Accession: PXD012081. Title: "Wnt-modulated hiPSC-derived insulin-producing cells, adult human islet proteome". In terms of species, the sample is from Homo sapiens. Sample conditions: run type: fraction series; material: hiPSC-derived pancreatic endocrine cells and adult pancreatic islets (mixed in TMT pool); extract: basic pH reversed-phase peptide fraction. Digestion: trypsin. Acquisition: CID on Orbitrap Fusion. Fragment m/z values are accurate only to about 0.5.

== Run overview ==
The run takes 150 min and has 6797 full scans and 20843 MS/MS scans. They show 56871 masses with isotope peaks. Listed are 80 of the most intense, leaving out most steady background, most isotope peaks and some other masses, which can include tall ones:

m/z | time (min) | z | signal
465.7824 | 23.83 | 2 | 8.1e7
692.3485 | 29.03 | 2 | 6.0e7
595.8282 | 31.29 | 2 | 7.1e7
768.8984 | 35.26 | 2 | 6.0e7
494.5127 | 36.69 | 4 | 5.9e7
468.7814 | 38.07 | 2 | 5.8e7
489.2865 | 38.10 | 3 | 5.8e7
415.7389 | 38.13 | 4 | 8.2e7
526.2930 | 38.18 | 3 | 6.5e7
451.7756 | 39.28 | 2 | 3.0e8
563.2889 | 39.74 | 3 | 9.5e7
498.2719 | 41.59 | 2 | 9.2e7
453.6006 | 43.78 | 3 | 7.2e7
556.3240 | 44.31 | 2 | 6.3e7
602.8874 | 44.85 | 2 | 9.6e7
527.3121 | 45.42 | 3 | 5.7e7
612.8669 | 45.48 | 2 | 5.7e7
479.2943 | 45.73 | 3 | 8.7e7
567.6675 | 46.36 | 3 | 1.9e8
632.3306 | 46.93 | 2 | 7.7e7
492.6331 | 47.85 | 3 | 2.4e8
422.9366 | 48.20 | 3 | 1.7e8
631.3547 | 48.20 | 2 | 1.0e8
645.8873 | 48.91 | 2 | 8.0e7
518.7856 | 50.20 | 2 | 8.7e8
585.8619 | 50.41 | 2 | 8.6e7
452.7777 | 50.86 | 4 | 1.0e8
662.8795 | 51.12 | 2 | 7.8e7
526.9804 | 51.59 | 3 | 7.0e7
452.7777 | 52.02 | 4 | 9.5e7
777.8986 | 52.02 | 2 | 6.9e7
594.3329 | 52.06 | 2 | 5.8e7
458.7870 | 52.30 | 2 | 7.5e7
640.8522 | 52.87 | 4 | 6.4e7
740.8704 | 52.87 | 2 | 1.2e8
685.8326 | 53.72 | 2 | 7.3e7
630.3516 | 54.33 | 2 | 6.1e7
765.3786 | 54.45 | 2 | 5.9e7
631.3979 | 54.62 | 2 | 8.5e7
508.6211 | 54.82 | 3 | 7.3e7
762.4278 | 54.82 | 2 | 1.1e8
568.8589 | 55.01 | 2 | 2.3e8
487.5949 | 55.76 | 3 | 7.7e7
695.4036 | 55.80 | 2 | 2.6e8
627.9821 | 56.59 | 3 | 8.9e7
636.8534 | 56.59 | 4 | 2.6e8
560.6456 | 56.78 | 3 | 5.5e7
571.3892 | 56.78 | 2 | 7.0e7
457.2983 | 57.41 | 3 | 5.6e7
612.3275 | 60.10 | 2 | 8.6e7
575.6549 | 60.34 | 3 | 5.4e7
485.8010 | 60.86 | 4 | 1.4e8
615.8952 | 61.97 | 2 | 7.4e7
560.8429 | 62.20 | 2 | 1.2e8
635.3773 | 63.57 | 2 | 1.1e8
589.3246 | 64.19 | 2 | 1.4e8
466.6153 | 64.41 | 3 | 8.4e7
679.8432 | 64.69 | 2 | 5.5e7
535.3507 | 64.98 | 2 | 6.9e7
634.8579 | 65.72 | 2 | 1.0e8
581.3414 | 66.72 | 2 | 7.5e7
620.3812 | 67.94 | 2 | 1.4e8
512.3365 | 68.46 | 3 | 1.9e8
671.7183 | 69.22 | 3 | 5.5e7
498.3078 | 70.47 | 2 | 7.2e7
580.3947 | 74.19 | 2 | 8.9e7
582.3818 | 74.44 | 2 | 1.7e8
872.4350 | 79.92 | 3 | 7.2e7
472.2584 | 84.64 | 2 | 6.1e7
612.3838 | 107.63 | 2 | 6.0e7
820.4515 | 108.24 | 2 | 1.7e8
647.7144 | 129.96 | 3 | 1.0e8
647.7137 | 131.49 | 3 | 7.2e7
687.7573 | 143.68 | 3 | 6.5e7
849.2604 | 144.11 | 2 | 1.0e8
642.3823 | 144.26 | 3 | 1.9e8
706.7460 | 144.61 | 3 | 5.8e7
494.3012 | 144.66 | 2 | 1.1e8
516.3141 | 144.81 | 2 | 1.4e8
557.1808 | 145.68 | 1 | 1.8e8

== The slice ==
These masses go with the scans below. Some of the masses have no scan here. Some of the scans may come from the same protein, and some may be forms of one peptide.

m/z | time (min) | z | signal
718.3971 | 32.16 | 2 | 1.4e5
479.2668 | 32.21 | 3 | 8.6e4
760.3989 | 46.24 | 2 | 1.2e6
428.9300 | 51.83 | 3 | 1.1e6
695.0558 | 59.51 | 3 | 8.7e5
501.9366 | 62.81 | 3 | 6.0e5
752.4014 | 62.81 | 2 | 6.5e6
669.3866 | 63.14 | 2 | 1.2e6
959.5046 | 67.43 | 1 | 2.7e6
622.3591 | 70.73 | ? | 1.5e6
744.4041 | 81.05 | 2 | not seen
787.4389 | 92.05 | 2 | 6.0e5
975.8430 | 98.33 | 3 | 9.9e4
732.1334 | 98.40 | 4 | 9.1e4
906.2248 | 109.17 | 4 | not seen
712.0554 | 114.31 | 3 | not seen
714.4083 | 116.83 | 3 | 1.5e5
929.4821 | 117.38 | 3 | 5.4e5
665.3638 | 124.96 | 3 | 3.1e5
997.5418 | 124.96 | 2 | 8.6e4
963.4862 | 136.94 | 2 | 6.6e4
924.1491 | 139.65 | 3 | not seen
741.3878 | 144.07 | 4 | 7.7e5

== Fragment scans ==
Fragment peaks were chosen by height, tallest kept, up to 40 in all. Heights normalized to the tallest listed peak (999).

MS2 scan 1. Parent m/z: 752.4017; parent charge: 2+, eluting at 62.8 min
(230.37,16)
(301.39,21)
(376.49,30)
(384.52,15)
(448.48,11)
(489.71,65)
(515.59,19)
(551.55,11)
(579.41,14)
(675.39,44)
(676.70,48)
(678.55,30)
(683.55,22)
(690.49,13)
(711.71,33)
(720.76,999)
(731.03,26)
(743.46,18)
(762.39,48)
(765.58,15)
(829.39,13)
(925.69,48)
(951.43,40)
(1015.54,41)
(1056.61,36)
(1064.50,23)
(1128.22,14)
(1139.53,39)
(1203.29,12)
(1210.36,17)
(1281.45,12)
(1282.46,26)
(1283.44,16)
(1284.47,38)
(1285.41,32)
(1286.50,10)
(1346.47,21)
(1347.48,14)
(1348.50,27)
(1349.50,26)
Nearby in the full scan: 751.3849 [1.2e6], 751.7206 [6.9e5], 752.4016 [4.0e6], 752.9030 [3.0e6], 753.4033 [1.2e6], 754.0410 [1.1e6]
What it could be:
* (+229.16)-AM(+15.99)MYSGELK(+229.16) (probable, 85%)
* (+229.16)-SMMYSGELK(+229.16) (outside chance, 10%)
Another sequence also explains some of the peaks.
Ions assigned under the best match: 301.39 -> b1, 376.49 -> y1, 489.71 -> y2, 675.39 -> y4, 762.39 -> y5, 925.69 -> y6, 1015.54 -> b7, 1056.61 -> y7

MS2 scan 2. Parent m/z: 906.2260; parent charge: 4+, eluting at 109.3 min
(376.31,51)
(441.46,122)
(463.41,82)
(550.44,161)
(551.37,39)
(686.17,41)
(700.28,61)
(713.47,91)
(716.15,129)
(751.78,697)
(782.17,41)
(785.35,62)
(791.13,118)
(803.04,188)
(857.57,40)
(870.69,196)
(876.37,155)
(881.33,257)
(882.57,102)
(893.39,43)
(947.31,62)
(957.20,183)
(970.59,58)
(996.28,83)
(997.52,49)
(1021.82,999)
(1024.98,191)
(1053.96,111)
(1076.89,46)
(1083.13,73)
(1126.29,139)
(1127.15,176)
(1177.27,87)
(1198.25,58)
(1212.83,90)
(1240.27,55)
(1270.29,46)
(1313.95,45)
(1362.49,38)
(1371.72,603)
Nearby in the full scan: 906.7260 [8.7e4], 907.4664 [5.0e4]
What it could be:
* (+229.16)-IQVSSEK(+229.16)EAAPDAGAEPITADSDPAYSSK(+229.16) (secure, 99%)
Ions assigned: 376.31 -> y1, 441.46 -> y6 2+, 463.41 -> y2, 550.44 -> y3, 551.37 -> y3 M+1, 713.47 -> y4, 716.15 -> b9 2+, 751.78 -> b10 2+, 791.13 -> y13 2+ or b11-H2O 2+, 857.57 -> b12 2+, 881.33 -> y6, 957.20 -> b15 2+, 996.28 -> y7, 1021.82 -> b16 2+, 1177.27 -> b19 2+, 1212.83 -> b20 2+, 1270.29 -> b21 2+, 1313.95 -> b22 2+

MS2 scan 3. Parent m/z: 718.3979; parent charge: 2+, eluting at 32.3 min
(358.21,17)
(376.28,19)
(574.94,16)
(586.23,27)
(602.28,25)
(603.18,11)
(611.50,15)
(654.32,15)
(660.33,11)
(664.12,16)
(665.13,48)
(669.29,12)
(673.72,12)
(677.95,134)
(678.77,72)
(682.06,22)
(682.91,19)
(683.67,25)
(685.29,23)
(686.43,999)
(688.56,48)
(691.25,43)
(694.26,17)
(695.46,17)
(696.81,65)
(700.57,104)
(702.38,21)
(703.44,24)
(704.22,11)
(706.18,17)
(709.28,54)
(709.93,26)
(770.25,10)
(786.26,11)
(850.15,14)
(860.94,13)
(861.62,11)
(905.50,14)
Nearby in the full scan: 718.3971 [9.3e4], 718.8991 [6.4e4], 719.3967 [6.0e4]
What it could be:
* (+229.16)-QVEM(+15.99)TPEK(+229.16) (secure, 98%)
Ions assigned: 586.23 -> b3, 602.28 -> y3, 603.18 -> y3 M+1, 685.29 -> y4-H2O, 686.43 -> y4-NH3, 703.44 -> y4, 709.28 -> prec-H2O 2+

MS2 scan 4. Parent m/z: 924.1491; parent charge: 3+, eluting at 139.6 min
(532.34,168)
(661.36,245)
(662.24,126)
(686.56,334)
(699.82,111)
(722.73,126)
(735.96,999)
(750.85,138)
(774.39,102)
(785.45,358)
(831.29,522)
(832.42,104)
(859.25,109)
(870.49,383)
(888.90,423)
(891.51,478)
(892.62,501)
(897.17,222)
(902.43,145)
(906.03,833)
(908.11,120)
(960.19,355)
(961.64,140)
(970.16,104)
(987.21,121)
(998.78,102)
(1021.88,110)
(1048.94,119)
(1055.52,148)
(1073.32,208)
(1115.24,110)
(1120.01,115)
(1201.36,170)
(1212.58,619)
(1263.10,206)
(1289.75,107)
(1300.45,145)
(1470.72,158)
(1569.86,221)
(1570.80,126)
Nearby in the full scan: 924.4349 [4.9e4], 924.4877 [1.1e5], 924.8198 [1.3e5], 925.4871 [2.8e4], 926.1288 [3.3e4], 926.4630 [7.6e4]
What it could be:
* (+229.16)-MELQQQQQQVVQLEGLENATAR (secure, 99%)
Ions assigned: 532.34 -> y5, 661.36 -> y6, 662.24 -> y6 M+1, 735.96 -> b10 2+, 774.39 -> y7, 785.45 -> b11 2+, 831.29 -> y8, 832.42 -> y8 M+1, 859.25 -> b5, 892.62 -> y16 2+, 906.03 -> b13 2+, 960.19 -> y9, 961.64 -> b14-H2O 2+, 987.21 -> b6, 998.78 -> b15 2+, 1055.52 -> b16 2+ or y10-H2O, 1073.32 -> y10, 1115.24 -> b7, 1120.01 -> b17 2+, 1201.36 -> y11, 1212.58 -> b19 2+, 1263.10 -> b20 2+, 1289.75 -> b21-H2O 2+, 1300.45 -> y12, 1470.72 -> b10, 1569.86 -> b11, 1570.80 -> b11 M+1

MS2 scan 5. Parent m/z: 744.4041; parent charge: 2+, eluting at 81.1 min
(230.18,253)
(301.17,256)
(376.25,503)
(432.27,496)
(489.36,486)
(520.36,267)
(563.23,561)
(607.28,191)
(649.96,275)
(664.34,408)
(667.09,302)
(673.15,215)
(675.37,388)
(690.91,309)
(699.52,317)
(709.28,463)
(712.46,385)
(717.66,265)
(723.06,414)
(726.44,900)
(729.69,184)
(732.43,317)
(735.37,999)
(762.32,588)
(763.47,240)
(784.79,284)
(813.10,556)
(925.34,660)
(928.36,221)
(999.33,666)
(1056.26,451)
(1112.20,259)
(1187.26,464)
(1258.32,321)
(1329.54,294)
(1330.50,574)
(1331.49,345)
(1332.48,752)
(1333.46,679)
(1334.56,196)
Compared with scan 1, this peptide measures about 16.00 Da lighter. The peaks in common include scan 1's b1, y1, y2, y4, y5, y6 and y7. Shifted by that mass: scan 1's b7 to 999.33.
What it could be:
* (+229.16)-AMMYSGELK(+229.16) (secure, 99%)
Ions assigned: 301.17 -> b1, 376.25 -> y1, 432.27 -> b2, 489.36 -> y2, 563.23 -> b3, 675.37 -> y4, 726.44 -> b4, 735.37 -> prec-H2O 2+, 762.32 -> y5, 763.47 -> y5 M+1, 925.34 -> y6, 999.33 -> b7, 1056.26 -> y7, 1112.20 -> b8, 1187.26 -> y8

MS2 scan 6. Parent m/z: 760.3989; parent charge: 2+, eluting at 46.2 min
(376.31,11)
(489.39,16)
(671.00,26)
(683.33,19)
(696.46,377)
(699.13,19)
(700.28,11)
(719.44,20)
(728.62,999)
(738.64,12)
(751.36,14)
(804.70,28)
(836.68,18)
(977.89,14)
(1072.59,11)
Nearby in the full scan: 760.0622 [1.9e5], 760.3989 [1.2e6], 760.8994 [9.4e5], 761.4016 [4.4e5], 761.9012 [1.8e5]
What it could be:
* (+229.16)-AM(+15.99)M(+15.99)YSGELK(+229.16) (probable, 90%)
Ions assigned: 376.31 -> y1, 489.39 -> y2

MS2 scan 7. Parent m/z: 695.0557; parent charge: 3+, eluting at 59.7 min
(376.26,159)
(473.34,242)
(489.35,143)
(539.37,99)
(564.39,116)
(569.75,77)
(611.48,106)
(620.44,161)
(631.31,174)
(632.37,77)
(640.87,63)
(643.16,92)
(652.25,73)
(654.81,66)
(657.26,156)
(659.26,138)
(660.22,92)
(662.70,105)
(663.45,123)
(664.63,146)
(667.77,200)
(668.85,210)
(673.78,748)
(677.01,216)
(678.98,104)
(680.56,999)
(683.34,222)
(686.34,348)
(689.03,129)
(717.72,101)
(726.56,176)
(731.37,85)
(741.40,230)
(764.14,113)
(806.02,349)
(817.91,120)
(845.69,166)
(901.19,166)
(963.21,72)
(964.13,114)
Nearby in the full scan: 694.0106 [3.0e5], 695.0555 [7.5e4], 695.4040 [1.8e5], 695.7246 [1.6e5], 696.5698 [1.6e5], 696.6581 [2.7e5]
What it could be:
* (+229.16)-K(+229.16)DEGSYTLEEPK(+229.16) (secure, 99%)
Ions assigned: 376.26 -> y1, 473.34 -> y2 or y6 2+, 569.75 -> b6 2+, 611.48 -> b7-H2O 2+, 620.44 -> b7 2+, 677.01 -> b8 2+, 731.37 -> y4, 741.40 -> b9 2+, 806.02 -> b10 2+

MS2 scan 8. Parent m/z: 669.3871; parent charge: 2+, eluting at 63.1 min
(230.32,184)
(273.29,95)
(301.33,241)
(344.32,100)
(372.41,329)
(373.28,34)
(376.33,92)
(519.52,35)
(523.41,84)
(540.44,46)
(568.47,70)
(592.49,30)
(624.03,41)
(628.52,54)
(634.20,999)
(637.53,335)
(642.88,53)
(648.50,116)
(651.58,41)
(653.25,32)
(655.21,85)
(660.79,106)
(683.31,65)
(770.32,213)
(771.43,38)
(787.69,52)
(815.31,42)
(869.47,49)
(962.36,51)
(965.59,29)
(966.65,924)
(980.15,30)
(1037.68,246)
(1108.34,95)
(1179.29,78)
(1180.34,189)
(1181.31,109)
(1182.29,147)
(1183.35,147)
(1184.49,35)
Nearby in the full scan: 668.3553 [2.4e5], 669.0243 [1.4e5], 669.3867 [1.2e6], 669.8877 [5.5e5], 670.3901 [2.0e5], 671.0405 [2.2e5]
What it could be:
* (+229.16)-AAPVSC(+57.02)FK(+229.16) (secure, 99%)
Ions assigned: 273.29 -> a1, 301.33 -> b1, 344.32 -> a2, 372.41 -> b2, 373.28 -> b2 M+1, 376.33 -> y1, 519.52 -> y7 2+, 523.41 -> y2, 540.44 -> a4, 568.47 -> b4, 637.53 -> b5-H2O, 660.79 -> prec-H2O 2+, 683.31 -> y3, 770.32 -> y4, 771.43 -> y4 M+1, 869.47 -> y5, 966.65 -> y6, 1037.68 -> y7

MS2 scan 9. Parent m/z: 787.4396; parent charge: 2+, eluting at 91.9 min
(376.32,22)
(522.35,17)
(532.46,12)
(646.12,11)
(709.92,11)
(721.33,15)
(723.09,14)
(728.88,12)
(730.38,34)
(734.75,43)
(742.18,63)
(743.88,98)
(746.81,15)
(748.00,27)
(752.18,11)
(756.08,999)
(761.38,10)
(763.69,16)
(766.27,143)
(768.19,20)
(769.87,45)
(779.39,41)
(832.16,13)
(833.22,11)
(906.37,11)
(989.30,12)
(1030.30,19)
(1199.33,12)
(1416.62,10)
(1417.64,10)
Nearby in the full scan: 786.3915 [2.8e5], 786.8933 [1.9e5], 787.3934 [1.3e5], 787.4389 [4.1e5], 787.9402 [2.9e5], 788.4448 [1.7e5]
What it could be:
* (+229.16)-YEM(+15.99)YPLGVK(+229.16) (probable, 90%)
Ions assigned: 376.32 -> y1, 779.39 -> prec-NH3 2+

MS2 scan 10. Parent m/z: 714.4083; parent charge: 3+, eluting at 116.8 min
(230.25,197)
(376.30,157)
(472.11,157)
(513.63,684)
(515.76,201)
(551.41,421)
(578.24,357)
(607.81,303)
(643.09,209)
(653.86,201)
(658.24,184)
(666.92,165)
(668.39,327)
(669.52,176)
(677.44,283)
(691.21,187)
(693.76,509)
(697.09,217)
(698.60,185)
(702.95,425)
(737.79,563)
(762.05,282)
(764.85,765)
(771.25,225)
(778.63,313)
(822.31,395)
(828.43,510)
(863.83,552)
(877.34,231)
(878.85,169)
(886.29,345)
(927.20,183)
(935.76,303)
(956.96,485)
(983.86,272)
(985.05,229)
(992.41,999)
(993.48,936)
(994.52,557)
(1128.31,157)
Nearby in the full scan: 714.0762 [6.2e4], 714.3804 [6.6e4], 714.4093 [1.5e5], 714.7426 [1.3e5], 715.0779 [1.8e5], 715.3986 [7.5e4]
What it could be:
* (+229.16)-WANGLSEEK(+229.16)PLSVPR (secure, 99%)
Ions assigned: 513.63 -> y7 2+, 578.24 -> y8 2+, 658.24 -> b4, 668.39 -> y6, 669.52 -> y6 M+1, 737.79 -> b9 2+, 762.05 -> y12-H2O 2+, 771.25 -> y12 2+ or b5, 828.43 -> y13 2+, 863.83 -> y14 2+, 877.34 -> b12-H2O 2+ or b12-NH3 2+, 886.29 -> b12 2+, 935.76 -> b13 2+, 983.86 -> b14 2+

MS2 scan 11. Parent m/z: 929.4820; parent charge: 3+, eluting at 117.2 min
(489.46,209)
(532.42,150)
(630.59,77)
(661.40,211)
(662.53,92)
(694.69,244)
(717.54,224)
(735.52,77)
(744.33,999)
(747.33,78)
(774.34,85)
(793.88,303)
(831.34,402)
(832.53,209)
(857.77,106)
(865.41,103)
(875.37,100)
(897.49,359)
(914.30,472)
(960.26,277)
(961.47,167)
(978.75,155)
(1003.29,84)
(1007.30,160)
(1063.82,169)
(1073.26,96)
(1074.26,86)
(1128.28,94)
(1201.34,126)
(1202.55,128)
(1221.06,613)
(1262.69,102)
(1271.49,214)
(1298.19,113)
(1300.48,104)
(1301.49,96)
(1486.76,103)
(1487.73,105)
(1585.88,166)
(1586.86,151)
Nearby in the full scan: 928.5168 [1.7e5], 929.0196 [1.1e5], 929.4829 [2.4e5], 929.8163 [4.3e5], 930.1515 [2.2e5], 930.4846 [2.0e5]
Relative to scan 4, this peptide measures about 16.00 Da heavier. The peaks in common include scan 4's y5, y6, y7, y8, y9 and y12. Shifted by that mass, divided by the ion's charge: scan 4's b5 to 875.37, b6 to 1003.29, b10 to 1486.76, b10 2+ to 744.33, b11 to 1585.88.
What it could be:
* (+229.16)-M(+15.99)ELQQQQQQVVQLEGLENATAR (secure, 99%)
Ions assigned: 532.42 -> y5, 630.59 -> b8 2+, 661.40 -> y6, 662.53 -> y6 M+1, 744.33 -> b10 2+, 747.33 -> b4, 774.34 -> y7, 793.88 -> b11 2+, 831.34 -> y8, 832.53 -> y8 M+1, 857.77 -> b12 2+, 875.37 -> b5, 914.30 -> b13 2+, 960.26 -> y9, 978.75 -> b14 2+, 1003.29 -> b6, 1007.30 -> b15 2+, 1063.82 -> b16 2+, 1128.28 -> b17 2+, 1221.06 -> b19 2+, 1271.49 -> b20 2+, 1300.48 -> y12, 1301.49 -> y12 M+1, 1486.76 -> b10, 1487.73 -> b10 M+1, 1585.88 -> b11, 1586.86 -> b11 M+1

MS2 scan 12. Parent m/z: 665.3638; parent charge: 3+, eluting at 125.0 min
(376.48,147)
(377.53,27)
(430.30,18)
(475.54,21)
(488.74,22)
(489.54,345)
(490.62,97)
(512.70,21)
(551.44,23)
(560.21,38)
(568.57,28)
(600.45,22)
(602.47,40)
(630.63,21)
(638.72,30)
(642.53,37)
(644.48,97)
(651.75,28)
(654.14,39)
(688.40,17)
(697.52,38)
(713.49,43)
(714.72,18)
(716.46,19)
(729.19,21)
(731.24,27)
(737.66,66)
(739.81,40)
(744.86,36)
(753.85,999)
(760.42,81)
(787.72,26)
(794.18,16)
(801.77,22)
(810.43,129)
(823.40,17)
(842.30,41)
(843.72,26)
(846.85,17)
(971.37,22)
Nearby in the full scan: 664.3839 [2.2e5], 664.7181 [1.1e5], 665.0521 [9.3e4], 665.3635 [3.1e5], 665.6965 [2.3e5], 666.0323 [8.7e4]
What it could be:
* (+229.16)-AVAEIEEM(+15.99)C(+57.02)NILK(+229.16) (secure, 99%)
Ions assigned: 376.48 -> y1, 377.53 -> y1 M+1, 489.54 -> y2, 490.62 -> y2 M+1, 600.45 -> b4, 602.47 -> y3, 713.49 -> b5, 753.85 -> b11 2+

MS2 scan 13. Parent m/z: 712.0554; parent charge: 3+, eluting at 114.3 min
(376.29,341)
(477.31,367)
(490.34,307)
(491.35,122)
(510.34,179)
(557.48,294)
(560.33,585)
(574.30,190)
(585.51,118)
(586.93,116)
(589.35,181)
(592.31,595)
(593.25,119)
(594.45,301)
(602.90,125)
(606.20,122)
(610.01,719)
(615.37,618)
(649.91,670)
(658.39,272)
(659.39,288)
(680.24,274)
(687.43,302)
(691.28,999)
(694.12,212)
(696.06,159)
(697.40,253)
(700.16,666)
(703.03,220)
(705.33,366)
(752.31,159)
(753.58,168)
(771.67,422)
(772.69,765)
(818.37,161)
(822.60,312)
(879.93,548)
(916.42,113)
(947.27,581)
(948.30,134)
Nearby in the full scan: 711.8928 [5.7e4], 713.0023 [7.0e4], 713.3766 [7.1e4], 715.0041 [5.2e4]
What it could be:
* (+229.16)-DVITC(+57.02)EPQGSLIDTK(+229.16) (secure, 99%)
Ions assigned: 376.29 -> y1, 477.31 -> y2, 557.48 -> b3, 574.30 -> y3-H2O, 585.51 -> y9-H2O 2+, 586.93 -> b8 2+, 592.31 -> y3, 593.25 -> y3 M+1, 594.45 -> y9 2+, 615.37 -> b9 2+, 649.91 -> b10-H2O 2+ or y10-H2O 2+, 658.39 -> b4, 705.33 -> y4, 818.37 -> b5, 879.93 -> b14 2+

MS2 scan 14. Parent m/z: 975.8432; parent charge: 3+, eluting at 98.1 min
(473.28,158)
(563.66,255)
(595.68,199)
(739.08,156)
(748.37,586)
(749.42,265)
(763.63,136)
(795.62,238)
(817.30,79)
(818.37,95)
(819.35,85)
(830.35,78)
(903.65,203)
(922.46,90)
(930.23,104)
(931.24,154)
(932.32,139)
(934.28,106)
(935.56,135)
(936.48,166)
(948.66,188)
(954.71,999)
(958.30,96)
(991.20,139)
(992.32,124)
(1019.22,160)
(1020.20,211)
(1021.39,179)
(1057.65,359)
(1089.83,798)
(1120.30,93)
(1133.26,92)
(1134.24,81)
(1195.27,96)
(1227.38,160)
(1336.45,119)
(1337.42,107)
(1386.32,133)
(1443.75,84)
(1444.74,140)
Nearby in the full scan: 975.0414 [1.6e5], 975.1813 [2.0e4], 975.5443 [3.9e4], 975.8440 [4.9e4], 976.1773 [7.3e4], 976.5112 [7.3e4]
What it could be:
* (+229.16)-QDK(+229.16)PM(+15.99)DTSVLSEEGGEPFQK(+229.16) (secure, 99%)
Ions assigned: 473.28 -> b2, 739.08 -> b9 2+, 748.37 -> y4, 749.42 -> y4 M+1, 795.62 -> b10 2+, 818.37 -> y13 2+ or y18 3+, 830.35 -> b3, 903.65 -> b12 2+, 934.28 -> y6, 1057.65 -> b5-NH3, 1089.83 -> b16 2+, 1120.30 -> y8, 1227.38 -> y18 2+, 1336.45 -> y10, 1337.42 -> y10 M+1

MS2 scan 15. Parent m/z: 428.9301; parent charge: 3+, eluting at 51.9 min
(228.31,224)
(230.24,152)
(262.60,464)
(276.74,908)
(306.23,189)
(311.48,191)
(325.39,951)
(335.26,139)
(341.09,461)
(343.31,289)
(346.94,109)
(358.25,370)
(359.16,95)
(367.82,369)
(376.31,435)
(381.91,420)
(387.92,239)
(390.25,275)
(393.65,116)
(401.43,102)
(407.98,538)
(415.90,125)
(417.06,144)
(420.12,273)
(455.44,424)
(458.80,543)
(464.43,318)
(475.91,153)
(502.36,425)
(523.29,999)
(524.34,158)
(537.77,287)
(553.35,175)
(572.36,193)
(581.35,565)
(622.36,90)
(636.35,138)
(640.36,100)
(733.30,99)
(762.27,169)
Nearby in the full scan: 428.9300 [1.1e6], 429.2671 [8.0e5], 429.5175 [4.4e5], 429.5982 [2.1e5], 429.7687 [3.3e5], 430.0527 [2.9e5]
What it could be:
* (+229.16)-QPPPLM(+15.99)K(+229.16) (secure, 99%)
Ions assigned: 325.39 -> b4 2+, 358.25 -> b1, 359.16 -> b1 M+1, 376.31 -> y1, 381.91 -> b5 2+, 415.90 -> y5 2+, 455.44 -> b6 2+ or b2, 464.43 -> y6 2+, 523.29 -> y2, 636.35 -> y3, 733.30 -> y4

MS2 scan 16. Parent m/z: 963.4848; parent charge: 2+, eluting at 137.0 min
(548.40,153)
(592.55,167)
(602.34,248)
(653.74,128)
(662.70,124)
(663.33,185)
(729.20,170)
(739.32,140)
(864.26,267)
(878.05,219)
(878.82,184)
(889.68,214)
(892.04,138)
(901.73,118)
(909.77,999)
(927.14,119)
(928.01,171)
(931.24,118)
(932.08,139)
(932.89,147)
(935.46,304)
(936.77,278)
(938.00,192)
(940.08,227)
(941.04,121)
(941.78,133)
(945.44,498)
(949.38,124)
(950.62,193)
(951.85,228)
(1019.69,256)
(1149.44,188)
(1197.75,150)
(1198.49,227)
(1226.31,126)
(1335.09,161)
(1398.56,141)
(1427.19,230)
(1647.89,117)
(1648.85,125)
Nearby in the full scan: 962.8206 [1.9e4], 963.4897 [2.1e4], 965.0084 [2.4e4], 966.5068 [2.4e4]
What it could be: no reliable match

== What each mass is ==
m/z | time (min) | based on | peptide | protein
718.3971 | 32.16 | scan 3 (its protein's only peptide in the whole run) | (+229.16)-QVEM(+15.99)TPEK(+229.16) | FANCE (rests on one peptide)
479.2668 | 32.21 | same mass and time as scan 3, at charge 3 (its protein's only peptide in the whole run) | (+229.16)-QVEM(+15.99)TPEK(+229.16) | FANCE (rests on one peptide)
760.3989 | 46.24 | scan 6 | (+229.16)-AM(+15.99)M(+15.99)YSGELK(+229.16) | IMPDH2
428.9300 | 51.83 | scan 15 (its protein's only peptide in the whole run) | (+229.16)-QPPPLM(+15.99)K(+229.16) | TP53I11 (rests on one peptide)
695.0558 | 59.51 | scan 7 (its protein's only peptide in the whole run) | (+229.16)-K(+229.16)DEGSYTLEEPK(+229.16) | SDC3 (rests on one peptide)
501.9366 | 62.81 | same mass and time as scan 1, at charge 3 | (+229.16)-AM(+15.99)MYSGELK(+229.16) | IMPDH2
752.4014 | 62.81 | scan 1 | (+229.16)-AM(+15.99)MYSGELK(+229.16) | IMPDH2
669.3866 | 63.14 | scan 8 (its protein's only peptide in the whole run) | (+229.16)-AAPVSC(+57.02)FK(+229.16) | L3MBTL2 (rests on one peptide)
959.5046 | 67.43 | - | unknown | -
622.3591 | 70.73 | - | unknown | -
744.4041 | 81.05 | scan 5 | (+229.16)-AMMYSGELK(+229.16) | IMPDH2
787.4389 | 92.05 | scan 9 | (+229.16)-YEM(+15.99)YPLGVK(+229.16) | BDH1
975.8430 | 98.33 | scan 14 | (+229.16)-QDK(+229.16)PM(+15.99)DTSVLSEEGGEPFQK(+229.16) | TP53BP1
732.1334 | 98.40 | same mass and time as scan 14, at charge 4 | (+229.16)-QDK(+229.16)PM(+15.99)DTSVLSEEGGEPFQK(+229.16) | TP53BP1
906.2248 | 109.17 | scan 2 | (+229.16)-IQVSSEK(+229.16)EAAPDAGAEPITADSDPAYSSK(+229.16) | CCAR2
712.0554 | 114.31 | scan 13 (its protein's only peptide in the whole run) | (+229.16)-DVITC(+57.02)EPQGSLIDTK(+229.16) | MED12 (rests on one peptide)
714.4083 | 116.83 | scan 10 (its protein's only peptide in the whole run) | (+229.16)-WANGLSEEK(+229.16)PLSVPR | TMEM161A (rests on one peptide)
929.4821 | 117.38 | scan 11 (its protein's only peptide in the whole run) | (+229.16)-M(+15.99)ELQQQQQQVVQLEGLENATAR | TMCC1 (rests on one peptide)
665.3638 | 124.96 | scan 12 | (+229.16)-AVAEIEEM(+15.99)C(+57.02)NILK(+229.16) | GATM
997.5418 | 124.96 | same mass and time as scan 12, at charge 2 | (+229.16)-AVAEIEEM(+15.99)C(+57.02)NILK(+229.16) | GATM
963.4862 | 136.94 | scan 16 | unknown | -
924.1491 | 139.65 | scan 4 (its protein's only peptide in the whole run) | (+229.16)-MELQQQQQQVVQLEGLENATAR | TMCC1 (rests on one peptide)
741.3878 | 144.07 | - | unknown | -